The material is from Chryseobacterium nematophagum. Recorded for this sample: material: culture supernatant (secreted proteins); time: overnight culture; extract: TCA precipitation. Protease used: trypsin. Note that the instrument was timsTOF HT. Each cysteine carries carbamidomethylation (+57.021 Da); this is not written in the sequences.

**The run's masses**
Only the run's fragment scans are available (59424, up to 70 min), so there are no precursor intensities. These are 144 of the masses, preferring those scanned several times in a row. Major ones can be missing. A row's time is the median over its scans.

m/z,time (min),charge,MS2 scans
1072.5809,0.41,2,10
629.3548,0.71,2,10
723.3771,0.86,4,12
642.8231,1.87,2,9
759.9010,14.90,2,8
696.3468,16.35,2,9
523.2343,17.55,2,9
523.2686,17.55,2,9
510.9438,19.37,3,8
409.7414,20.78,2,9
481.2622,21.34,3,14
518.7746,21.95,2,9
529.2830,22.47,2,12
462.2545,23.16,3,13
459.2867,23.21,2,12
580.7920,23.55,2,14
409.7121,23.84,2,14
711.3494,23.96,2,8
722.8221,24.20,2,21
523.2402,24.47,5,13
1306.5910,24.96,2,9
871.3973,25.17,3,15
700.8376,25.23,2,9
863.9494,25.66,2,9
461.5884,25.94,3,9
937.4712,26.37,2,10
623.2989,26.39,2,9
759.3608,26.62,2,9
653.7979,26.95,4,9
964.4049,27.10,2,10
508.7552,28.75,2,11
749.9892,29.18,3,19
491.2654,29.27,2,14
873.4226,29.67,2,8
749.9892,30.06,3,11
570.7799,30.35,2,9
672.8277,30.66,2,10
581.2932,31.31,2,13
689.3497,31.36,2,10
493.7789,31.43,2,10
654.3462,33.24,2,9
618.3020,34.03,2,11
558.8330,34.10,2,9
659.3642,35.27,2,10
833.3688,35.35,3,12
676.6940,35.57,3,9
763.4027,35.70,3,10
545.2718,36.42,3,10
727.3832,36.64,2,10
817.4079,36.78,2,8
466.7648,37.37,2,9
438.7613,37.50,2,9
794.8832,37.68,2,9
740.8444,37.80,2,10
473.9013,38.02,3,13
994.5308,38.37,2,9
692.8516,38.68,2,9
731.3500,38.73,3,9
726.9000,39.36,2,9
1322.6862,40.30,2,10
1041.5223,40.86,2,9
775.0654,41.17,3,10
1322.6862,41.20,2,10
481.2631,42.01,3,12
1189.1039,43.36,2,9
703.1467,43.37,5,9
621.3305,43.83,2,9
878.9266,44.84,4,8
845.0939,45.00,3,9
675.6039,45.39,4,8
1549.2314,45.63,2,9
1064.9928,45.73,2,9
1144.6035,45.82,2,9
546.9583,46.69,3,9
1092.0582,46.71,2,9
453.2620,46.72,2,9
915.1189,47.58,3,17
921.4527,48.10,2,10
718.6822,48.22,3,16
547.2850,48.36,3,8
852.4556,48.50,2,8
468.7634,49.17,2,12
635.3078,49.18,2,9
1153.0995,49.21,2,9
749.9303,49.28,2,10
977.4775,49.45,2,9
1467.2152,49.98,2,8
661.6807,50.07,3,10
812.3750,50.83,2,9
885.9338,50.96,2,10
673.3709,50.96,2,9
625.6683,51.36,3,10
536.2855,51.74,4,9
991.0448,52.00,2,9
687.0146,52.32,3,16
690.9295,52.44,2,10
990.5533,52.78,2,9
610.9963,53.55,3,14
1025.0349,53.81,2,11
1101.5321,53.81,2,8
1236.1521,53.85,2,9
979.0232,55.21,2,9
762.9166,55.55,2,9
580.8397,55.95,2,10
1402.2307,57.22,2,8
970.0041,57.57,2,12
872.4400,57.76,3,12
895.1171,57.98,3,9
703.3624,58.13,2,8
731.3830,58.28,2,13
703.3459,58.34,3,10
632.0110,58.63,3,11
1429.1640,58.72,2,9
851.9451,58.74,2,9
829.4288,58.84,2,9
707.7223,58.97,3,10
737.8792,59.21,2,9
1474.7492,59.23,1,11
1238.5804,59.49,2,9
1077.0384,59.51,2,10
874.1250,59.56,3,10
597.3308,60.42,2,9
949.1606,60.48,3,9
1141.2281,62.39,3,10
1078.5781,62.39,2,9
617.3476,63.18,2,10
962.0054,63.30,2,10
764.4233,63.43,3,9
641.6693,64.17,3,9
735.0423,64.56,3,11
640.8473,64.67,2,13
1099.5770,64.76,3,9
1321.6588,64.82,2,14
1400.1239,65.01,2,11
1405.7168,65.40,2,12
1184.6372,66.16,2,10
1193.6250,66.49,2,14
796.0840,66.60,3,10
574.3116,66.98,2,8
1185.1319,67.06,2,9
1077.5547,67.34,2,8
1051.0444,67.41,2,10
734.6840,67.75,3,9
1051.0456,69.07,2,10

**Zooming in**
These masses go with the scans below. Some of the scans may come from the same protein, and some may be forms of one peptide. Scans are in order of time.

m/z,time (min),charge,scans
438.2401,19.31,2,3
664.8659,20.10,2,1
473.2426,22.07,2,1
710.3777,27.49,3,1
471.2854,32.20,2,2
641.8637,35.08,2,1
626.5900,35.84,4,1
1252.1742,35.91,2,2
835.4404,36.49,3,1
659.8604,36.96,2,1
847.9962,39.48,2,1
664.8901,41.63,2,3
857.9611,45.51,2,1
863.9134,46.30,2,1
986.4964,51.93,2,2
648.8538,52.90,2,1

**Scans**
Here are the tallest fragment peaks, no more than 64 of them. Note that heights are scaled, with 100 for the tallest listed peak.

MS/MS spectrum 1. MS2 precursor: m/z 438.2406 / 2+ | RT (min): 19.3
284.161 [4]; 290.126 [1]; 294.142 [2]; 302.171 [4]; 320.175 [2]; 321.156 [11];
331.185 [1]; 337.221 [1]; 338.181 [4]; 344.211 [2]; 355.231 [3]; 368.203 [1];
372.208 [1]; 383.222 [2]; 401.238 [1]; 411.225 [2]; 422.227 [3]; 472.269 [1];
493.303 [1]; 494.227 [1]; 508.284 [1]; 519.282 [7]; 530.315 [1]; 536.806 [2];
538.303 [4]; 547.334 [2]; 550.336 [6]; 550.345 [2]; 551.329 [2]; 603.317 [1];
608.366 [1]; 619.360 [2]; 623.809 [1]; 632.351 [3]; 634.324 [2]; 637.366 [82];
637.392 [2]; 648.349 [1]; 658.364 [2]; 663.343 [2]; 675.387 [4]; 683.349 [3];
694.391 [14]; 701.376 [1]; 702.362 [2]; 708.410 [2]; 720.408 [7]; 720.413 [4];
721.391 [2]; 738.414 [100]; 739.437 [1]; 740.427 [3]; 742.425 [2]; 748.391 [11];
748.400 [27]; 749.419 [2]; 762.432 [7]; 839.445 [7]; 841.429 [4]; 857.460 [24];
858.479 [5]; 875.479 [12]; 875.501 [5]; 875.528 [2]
Labelled peaks:
internal TSL-H2O 284.16
internal TSL 302.17
y2-NH3 321.16
y2 338.18
internal TSLV 401.24
b5 538.30
y4 550.34
y5-H2O 619.36
y5 637.37
b6-H2O 683.35
y6-H2O 720.41
y6-NH3 721.39
y6 738.41
Sequence: HTSLVYR [0.99]

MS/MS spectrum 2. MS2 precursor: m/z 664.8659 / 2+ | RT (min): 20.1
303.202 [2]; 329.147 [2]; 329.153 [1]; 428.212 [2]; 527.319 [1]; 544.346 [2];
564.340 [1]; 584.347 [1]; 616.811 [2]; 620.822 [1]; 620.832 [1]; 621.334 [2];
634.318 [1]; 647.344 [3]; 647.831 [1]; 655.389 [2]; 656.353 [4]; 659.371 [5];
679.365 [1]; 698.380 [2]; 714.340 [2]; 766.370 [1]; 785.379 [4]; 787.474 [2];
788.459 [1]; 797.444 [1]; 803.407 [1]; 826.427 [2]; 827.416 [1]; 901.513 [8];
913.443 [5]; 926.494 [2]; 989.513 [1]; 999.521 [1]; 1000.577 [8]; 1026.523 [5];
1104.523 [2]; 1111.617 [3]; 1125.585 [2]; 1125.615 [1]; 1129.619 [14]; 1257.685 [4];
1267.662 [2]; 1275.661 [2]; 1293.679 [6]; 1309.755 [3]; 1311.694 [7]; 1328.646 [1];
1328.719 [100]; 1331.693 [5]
Labelled peaks:
y3 303.20
b3 329.15
b4 428.21
y5-NH3 527.32
y5 544.35
y11-NH3^2 620.83
y11-NH3^2 iso1 621.33
prec-NH3^2 656.35
y6 659.37
b7 785.38
y7 787.47
y8 901.51
b8 913.44
y9 1000.58
b9 1026.52
y10-H2O 1111.62
b10 1125.59
y10 1129.62
y11 1257.69
prec 1328.72
Sequence: AQEVNKDQLVGK [0.99]

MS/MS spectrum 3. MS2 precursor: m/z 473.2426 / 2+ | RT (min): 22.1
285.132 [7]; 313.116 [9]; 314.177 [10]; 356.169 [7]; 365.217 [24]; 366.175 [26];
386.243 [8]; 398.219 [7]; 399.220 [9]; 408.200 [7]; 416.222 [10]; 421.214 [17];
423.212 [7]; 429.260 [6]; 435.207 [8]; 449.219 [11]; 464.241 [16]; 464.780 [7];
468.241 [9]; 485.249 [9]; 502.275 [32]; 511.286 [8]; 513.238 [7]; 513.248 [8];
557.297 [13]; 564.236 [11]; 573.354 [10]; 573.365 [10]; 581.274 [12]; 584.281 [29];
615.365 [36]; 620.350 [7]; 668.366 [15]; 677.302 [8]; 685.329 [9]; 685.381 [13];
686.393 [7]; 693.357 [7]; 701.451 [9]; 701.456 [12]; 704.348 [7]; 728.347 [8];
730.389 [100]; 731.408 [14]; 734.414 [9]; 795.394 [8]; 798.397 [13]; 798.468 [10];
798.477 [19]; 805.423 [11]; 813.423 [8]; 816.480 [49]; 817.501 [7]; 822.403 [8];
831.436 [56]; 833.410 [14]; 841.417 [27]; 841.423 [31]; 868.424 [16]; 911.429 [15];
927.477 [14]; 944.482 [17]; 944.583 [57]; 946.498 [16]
Labelled peaks:
b3-H2O 313.12
internal HFA 356.17
y3 365.22
internal DLH 366.18
internal LHF 398.22
y7^2 416.22
prec-H2O^2 464.24
y4-NH3 485.25
y4 502.28
internal DLHF 513.25
b5-NH3 564.24
b5 581.27
y5 615.37
b6 728.35
y6 730.39
y7-H2O 813.42
y7 831.44
Sequence: NTDLHFAK [0.99]

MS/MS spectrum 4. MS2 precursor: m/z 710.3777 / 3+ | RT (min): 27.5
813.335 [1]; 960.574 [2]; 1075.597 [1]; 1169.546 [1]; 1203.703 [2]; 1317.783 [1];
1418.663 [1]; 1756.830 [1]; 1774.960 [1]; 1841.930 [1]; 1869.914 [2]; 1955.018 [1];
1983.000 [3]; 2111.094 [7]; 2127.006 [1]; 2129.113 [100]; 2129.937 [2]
Labelled peaks:
b6 813.34
y10 1203.70
b14 1756.83
a15 1841.93
b15 1869.91
a16 1955.02
b16 1983.00
prec 2129.11
Sequence: KMCTEYLTVYEQPLLIK [0.90]

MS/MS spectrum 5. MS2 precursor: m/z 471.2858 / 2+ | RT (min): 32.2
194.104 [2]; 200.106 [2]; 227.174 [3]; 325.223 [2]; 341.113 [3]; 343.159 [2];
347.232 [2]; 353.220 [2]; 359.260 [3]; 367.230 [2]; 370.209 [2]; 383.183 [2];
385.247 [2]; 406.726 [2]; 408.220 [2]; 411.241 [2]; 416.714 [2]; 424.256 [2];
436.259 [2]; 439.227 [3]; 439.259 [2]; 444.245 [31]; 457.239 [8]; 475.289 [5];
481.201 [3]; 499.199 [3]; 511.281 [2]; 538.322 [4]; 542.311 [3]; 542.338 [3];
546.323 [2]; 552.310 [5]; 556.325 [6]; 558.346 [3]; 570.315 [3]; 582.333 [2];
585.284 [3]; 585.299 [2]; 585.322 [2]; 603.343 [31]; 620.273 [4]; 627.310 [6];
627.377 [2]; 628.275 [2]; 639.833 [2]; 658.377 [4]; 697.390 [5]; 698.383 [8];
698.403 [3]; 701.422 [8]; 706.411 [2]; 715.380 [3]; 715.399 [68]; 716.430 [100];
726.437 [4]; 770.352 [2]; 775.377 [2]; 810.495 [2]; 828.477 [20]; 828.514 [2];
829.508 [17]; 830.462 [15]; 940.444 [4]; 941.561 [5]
Labelled peaks:
b2 227.17
b4-H2O 367.23
b4 385.25
y4 444.25
y6 658.38
y7-H2O 697.39
y7-NH3 698.38
b7-H2O 706.41
y7 715.40
y8 828.48
prec 941.56
Sequence: LLGTLPEAK [0.99]

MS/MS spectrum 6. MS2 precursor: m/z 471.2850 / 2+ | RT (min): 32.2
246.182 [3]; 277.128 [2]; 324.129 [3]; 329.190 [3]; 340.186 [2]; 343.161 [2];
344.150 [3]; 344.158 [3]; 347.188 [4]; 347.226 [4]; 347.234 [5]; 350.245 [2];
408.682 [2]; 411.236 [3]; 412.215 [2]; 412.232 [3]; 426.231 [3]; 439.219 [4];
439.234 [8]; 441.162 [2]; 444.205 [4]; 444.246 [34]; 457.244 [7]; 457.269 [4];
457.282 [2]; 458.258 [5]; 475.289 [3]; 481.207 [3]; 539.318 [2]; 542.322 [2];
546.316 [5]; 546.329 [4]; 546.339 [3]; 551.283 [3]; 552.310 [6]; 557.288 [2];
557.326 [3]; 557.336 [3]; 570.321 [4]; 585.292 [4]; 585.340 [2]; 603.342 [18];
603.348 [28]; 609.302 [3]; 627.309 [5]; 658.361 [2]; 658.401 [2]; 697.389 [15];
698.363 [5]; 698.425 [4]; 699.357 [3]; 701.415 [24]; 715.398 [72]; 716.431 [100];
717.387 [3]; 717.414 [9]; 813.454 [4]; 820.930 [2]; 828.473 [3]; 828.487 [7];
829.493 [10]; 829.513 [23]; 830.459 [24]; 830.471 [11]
The same precursor as scan 5 and at about the same time. Shared peaks include that scan's y4, y7 and y8.
Labelled peaks:
internal LPE 340.19
y3 347.19
y4-H2O 426.23
y4 444.25
y5-H2O 539.32
y5 557.33
y7-H2O 697.39
y7-NH3 698.36
y7 715.40
y8 828.49
Sequence: LLGTLPEAK [0.99]

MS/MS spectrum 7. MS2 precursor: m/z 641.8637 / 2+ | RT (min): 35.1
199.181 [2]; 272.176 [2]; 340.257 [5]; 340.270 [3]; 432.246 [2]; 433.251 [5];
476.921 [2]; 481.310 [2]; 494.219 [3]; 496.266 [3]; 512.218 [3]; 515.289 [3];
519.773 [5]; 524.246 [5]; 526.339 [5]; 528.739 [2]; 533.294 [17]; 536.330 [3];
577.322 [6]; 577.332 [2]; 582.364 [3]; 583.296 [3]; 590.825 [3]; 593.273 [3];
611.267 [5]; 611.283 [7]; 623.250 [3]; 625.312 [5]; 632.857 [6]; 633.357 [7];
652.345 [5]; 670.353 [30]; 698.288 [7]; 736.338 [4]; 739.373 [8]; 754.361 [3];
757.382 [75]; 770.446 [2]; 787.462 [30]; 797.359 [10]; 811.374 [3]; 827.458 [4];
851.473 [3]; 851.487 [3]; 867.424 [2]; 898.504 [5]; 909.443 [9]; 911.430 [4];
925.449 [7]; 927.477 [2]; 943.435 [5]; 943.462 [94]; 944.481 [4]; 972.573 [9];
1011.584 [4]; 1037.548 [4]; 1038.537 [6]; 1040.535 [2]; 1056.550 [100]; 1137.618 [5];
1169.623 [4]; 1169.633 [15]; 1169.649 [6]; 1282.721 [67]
Labelled peaks:
a2 199.18
b3 340.26
y4 432.25
y5-H2O 515.29
y9-H2O^2 519.77
b4 526.34
y5 533.29
prec-H2O^2 632.86
prec-H2O^2 iso1 633.36
y6-H2O 652.35
y6 670.35
y7-H2O 739.37
y7 757.38
b7 851.47
y8-H2O 925.45
y8 943.46
b9 1037.55
y9-H2O 1038.54
y9 1056.55
y10 1169.63
prec 1282.72
Sequence: LLLWSHTEGVK [0.99]

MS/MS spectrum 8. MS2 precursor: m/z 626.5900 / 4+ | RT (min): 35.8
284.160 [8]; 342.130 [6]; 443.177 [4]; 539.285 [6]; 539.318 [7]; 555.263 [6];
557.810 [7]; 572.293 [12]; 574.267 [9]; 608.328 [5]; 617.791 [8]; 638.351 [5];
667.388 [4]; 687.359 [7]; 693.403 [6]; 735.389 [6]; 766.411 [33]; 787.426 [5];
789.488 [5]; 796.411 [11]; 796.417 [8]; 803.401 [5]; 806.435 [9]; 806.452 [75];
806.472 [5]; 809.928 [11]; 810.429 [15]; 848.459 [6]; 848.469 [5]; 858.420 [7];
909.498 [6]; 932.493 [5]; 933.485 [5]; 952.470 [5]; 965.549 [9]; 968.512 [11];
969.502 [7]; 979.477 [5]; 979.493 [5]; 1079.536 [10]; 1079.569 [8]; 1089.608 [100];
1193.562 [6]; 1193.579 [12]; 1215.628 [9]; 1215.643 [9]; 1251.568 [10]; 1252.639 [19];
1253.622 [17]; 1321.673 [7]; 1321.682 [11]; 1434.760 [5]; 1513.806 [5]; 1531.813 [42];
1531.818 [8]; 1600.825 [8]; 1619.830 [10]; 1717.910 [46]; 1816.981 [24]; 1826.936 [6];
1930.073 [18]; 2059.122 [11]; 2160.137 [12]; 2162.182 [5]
Labelled peaks:
internal VSP 284.16
y4 539.32
b5 574.27
b6 687.36
y14^2 766.41
y6 796.42
y15^2 809.93
y15^2 iso1 810.43
y18^2 965.55
y9 1079.54
y11 1193.58
y12 1321.67
y13 1434.76
y14-H2O 1513.81
y14 1531.81
y15-H2O 1600.83
y16 1717.91
y17 1816.98
y18 1930.07
y19 2059.12
y20 2160.14
Sequence: LTETELVVSPLKGGPADEQTYKK [0.99]

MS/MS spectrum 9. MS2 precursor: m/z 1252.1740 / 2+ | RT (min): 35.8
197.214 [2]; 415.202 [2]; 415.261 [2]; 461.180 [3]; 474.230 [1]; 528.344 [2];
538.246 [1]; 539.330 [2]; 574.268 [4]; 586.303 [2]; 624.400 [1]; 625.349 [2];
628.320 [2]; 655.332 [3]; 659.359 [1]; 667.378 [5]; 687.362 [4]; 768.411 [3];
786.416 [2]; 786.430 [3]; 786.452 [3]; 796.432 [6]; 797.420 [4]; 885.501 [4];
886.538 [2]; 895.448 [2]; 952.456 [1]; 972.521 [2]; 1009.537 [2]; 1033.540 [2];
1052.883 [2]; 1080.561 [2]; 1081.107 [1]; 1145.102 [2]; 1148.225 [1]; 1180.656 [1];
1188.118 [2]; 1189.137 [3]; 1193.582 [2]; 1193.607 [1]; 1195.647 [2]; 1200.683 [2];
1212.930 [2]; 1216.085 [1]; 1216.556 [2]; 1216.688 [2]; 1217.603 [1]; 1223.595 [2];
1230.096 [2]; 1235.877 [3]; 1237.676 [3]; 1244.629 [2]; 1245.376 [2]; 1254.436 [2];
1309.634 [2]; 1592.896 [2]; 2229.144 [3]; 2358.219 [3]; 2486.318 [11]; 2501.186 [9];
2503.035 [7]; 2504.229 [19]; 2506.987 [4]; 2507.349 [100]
The same neutral mass as scan 8, in a different charge state and at about the same time. Shared peaks include scan 8's b5, b6, y6 and y11.
Labelled peaks:
b5 574.27
a6 659.36
y5 667.38
b6 687.36
b7-H2O 768.41
b7 786.43
y6 796.43
b8 885.50
b9 972.52
b20^2 1033.54
y20^2 1080.56
y21^2 1145.10
y11 1193.58
y22^2 1195.65
b16 1592.90
b21 2229.14
Sequence: LTETELVVSPLKGGPADEQTYKK [0.99]

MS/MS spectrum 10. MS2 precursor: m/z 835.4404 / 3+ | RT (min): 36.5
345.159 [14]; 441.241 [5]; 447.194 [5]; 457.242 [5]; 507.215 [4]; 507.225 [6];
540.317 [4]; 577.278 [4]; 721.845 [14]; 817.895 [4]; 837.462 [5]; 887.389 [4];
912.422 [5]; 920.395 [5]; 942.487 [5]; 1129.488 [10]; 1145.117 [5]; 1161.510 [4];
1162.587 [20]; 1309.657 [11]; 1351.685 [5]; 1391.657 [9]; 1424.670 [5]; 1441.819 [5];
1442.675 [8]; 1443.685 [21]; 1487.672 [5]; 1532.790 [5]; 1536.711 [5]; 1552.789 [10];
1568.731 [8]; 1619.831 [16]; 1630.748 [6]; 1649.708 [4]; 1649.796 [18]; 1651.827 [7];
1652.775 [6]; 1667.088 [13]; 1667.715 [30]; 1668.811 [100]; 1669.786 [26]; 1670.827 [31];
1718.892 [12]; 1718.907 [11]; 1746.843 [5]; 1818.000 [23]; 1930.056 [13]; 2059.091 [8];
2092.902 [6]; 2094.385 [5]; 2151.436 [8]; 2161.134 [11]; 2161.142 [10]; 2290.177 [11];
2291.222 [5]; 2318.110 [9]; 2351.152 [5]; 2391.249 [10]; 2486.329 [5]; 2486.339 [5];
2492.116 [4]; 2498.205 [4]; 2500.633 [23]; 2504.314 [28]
Against scan 8, the neutral mass is about 0.97 Da heavier. Shifted by that mass: that scan's y14 to 1532.79, y16 to 1718.89, y20 to 2161.14.
Labelled peaks:
y7 912.42
y14 1532.79
y15 1619.83
y16 1718.89
y20 2161.14
y21 2290.18
y22 2391.25
prec 2504.31
Sequence: LTETELVVSPLKGGPADEQ(+0.98)TYKK [0.55]

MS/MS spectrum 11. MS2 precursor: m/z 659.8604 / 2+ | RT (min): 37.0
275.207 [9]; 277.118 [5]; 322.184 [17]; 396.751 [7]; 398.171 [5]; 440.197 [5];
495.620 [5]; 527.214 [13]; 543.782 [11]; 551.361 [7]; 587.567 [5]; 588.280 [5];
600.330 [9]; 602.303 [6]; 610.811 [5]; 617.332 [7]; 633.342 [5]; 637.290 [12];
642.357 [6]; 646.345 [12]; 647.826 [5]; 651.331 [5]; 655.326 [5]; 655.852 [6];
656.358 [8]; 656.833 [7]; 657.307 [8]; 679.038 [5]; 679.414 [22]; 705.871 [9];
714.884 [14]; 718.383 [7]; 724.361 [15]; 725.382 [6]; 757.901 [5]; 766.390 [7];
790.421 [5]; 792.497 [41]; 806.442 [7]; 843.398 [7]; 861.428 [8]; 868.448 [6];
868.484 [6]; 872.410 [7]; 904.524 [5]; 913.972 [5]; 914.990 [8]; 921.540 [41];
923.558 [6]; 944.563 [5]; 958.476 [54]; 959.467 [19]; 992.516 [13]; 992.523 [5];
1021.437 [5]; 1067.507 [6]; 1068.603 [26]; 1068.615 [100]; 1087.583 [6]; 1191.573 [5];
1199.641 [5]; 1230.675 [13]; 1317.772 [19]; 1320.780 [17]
Labelled peaks:
y2 275.21
y6^2 396.75
b3 398.17
b4 527.21
y5 679.41
y6 792.50
y7 921.54
y8 1068.60
Sequence: SYFEIQYLKK [0.99]

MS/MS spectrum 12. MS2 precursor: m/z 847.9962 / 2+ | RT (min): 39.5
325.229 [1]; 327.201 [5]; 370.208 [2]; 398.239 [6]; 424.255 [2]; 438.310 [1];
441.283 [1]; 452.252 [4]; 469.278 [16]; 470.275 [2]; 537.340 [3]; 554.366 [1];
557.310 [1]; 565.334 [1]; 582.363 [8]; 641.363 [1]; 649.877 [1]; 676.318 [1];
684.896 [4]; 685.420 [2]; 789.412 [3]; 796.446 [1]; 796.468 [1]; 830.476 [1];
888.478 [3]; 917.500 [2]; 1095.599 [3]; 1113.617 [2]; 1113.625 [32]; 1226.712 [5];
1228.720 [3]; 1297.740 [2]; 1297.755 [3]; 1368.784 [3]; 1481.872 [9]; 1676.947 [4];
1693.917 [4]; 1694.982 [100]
Labelled peaks:
b3 327.20
b4 398.24
internal IPVK 438.31
a5 441.28
b5-NH3 452.25
b5 469.28
a6 554.37
y10^2 557.31
b6-NH3 565.33
b6 582.36
y6 676.32
y13^2 684.90
y7 789.41
y8 917.50
y10-H2O 1095.60
y10 1113.63
y11 1226.71
y12 1297.74
y13 1368.78
y14 1481.87
prec 1694.98
Sequence: NVIAAIPVKLETQNGK [0.99]

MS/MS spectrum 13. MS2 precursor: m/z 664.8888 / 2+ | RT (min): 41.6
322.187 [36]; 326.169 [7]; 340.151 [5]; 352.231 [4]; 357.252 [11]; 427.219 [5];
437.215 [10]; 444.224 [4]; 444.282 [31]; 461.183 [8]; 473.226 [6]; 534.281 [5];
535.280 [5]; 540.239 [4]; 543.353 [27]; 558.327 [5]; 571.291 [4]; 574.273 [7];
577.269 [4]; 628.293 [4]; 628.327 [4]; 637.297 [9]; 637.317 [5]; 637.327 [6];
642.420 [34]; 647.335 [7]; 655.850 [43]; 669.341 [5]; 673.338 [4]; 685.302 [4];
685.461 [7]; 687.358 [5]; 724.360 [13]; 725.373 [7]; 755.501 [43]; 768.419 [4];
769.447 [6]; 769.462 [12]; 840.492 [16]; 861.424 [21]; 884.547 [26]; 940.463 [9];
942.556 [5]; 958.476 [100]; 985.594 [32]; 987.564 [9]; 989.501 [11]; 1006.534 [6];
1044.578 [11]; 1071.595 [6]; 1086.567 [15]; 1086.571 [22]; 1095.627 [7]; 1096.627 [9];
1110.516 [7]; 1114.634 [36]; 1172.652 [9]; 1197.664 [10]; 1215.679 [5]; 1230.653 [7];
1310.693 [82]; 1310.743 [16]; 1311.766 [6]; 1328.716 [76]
Compared with scan 8, this peptide measures about 1174.57 Da lighter. The peaks in common include that scan's b5 and b6. Shifted by that mass: that scan's y14 to 357.25 (y3 here), y16 to 543.35 (y5 here), y17 to 642.42 (y6 here), y18 to 755.50 (y7 here), y19 to 884.55 (y8 here).
Labelled peaks:
b3-H2O 326.17
y3 357.25
b4-H2O 427.22
y4 444.28
internal ETEL 473.23
y5 543.35
b5 574.27
y6 642.42
b6-H2O 669.34
b6 687.36
y7 755.50
b7-H2O 768.42
y8 884.55
y9 985.59
y10-H2O 1096.63
y10 1114.63
y11-H2O 1197.66
y11 1215.68
Sequence: LTETELVVSPLK [0.99]

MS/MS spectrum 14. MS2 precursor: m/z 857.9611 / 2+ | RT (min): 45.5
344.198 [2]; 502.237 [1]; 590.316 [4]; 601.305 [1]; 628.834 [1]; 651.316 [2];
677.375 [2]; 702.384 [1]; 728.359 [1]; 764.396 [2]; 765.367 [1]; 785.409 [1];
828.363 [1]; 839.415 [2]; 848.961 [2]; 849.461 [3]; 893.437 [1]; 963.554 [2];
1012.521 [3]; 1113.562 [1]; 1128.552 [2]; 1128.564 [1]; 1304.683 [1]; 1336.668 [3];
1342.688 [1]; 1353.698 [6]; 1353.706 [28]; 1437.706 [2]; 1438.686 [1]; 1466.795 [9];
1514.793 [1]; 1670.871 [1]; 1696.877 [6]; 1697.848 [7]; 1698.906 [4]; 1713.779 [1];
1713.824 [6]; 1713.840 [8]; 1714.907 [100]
Labelled peaks:
b3-H2O 344.20
y5 590.32
y10^2 628.83
internal PKDYF 651.32
b6 702.38
b12^2 728.36
internal PKDYFI 764.40
prec-H2O^2 848.96
prec-H2O^2 iso1 849.46
b8 1012.52
y9 1128.55
y11-NH3 1336.67
y11 1353.71
b12-H2O 1437.71
b12-NH3 1438.69
y12 1466.80
prec 1714.91
Sequence: FTLPKDYFIESNLK [0.99]

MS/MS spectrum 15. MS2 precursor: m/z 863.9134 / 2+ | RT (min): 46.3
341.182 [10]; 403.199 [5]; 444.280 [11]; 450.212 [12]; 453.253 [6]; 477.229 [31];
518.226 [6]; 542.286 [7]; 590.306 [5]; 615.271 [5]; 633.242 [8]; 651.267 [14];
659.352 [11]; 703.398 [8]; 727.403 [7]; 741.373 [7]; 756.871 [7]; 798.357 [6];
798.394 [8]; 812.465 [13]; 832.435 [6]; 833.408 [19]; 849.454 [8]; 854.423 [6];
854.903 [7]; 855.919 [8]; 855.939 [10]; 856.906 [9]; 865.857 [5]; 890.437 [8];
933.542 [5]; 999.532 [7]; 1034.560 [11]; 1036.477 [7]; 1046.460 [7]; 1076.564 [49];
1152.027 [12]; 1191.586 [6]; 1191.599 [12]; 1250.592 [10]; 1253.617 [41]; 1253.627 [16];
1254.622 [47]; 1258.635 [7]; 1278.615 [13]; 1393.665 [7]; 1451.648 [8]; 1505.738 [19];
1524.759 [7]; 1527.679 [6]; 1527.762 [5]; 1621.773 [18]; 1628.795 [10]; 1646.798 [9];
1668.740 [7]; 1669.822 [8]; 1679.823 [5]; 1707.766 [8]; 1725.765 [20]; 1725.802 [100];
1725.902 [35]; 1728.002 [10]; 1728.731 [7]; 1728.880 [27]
Labelled peaks:
y4 477.23
b5-H2O 518.23
y5 590.31
b6-H2O 633.24
b6 651.27
y6 703.40
prec-H2O^2 854.90
y9 1076.56
y10 1191.59
b11 1250.59
y11 1278.62
y12 1393.67
y14 1669.82
Sequence: GYLDSDPEFLISQDK [0.99]

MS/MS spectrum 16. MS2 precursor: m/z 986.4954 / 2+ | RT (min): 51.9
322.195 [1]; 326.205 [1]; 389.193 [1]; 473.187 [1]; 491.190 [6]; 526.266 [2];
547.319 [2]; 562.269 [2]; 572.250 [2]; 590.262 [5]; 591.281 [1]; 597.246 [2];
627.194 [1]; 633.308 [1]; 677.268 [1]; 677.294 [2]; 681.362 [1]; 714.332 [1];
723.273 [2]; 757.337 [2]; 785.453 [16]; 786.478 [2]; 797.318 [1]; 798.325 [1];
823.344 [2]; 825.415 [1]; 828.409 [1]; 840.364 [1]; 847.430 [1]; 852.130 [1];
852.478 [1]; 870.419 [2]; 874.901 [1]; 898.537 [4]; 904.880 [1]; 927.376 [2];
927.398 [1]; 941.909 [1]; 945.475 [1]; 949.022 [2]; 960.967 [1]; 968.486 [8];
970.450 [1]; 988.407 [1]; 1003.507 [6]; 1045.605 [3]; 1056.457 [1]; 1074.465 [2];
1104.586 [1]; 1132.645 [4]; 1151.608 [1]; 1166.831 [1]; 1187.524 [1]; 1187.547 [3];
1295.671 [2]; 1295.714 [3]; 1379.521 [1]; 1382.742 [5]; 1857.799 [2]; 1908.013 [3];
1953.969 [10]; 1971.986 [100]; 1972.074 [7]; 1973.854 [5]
Labelled peaks:
b6-H2O 473.19
b6 491.19
b7-CH4SO 526.27
a7 562.27
b7-H2O 572.25
b7 590.26
b8 677.29
y7 785.45
b9 840.36
y8 898.54
b10 927.40
y9 1045.61
b11-H2O 1056.46
b11 1074.47
y10 1132.65
b12 1187.55
y11 1295.71
y12 1382.74
prec 1971.99
Sequence: M(+15.99)AGSGAVSYSFLPAESIIR [0.90]

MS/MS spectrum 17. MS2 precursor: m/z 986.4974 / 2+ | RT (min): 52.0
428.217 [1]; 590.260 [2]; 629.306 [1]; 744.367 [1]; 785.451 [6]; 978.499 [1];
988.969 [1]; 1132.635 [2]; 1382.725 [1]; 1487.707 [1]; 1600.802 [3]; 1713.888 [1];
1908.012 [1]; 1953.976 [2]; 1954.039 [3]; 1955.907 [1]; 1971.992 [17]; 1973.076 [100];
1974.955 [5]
The same precursor as scan 16 and at about the same time. The peaks in common include that scan's b7, y7, y10 and y12.
Labelled peaks:
b7 590.26
y7 785.45
y10 1132.64
y12 1382.73
prec 1971.99
Sequence: M(+15.99)AGSGAVSYSFLPAESIIR [0.60]
Likely co-fragmented peptide: KAWNESTSEILNNLILK (2+, m/z 987.04): b5 629.31, b13 1487.71, b14 1600.80, b15 1713.89

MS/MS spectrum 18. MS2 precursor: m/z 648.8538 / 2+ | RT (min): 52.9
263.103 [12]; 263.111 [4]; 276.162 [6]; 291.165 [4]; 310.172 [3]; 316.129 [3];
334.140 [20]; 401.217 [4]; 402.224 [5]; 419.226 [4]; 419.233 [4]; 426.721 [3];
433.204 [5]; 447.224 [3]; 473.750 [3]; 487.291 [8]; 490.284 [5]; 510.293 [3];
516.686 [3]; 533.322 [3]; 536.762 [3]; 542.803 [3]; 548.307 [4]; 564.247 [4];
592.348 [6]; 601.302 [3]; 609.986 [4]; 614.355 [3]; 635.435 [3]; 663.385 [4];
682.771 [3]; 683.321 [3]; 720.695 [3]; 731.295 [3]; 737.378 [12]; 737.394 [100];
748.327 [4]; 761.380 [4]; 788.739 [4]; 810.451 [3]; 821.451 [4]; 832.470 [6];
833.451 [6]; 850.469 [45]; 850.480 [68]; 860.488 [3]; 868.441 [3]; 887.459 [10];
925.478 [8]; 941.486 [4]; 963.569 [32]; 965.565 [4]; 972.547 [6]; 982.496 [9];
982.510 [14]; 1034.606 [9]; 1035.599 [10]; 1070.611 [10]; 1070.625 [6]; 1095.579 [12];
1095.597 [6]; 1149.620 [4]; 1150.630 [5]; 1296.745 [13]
Labelled peaks:
b2 263.10
y2 276.16
b3-H2O 316.13
b3 334.14
a4 419.23
b4 447.22
y6 737.39
b7 761.38
y7-H2O 832.47
y7-NH3 833.45
y7 850.48
y8 963.57
y9 1034.61
y10 1149.62
y10 iso1 1150.63
Sequence: FDALLSNFITR [0.99]

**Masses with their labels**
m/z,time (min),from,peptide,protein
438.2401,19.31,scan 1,HTSLVYR,Aminopeptidase (A0A3M7L8Z8)
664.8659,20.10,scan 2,AQEVNKDQLVGK,Lipocalin-like domain-containing protein (A0A3M7L8D5)
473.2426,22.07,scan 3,NTDLHFAK,Aminopeptidase (A0A3M7L8Z8)
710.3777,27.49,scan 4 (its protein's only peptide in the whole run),KMCTEYLTVYEQPLLIK,Carrier domain-containing protein (A0A3M7L979) (rests on one peptide)
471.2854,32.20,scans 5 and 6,LLGTLPEAK,Aminopeptidase (A0A3M7L8Z8)
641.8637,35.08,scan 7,LLLWSHTEGVK,Lipocalin-like domain-containing protein (A0A3M7L8D5)
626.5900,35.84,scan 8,LTETELVVSPLKGGPADEQTYKK,Lipocalin-like domain-containing protein (A0A3M7L8D5)
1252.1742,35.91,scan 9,LTETELVVSPLKGGPADEQTYKK,Lipocalin-like domain-containing protein (A0A3M7L8D5)
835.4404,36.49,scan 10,LTETELVVSPLKGGPADEQ(+0.98)TYKK (uncertain),"Lipocalin-like domain-containing protein (A0A3M7L8D5), if the peptide is right"
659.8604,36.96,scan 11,SYFEIQYLKK,Aminopeptidase (A0A3M7L8Z8)
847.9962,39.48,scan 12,NVIAAIPVKLETQNGK,Aminopeptidase (A0A3M7L8Z8)
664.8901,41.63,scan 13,LTETELVVSPLK,Lipocalin-like domain-containing protein (A0A3M7L8D5)
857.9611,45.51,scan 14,FTLPKDYFIESNLK,Aminopeptidase (A0A3M7L8Z8)
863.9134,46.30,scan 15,GYLDSDPEFLISQDK,Aminopeptidase (A0A3M7L8Z8)
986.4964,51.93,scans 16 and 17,M(+15.99)AGSGAVSYSFLPAESIIR,Aminopeptidase (A0A3M7L8Z8)
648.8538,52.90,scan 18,FDALLSNFITR,Aminopeptidase (A0A3M7L8Z8)

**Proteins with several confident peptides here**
- Scans 1, 3, 5, 6, 11, 12, 14, 15, 16 and 18: 9 peptides of Aminopeptidase (D1632_16650, A0A3M7L8Z8). These scans cover residues 77-83, 89-96, 204-217, 226-240, 358-367, 374-382, 455-465, 521-536 and 657-675 of its 947 residues. Scan 17 may belong here too.
- Scans 2, 7, 8, 9 and 13: 4 peptides of Lipocalin-like domain-containing protein (D1632_15895, A0A3M7L8D5). These scans cover residues 40-51, 94-104 and 118-140 of its 142 residues. Scan 10 may belong here too.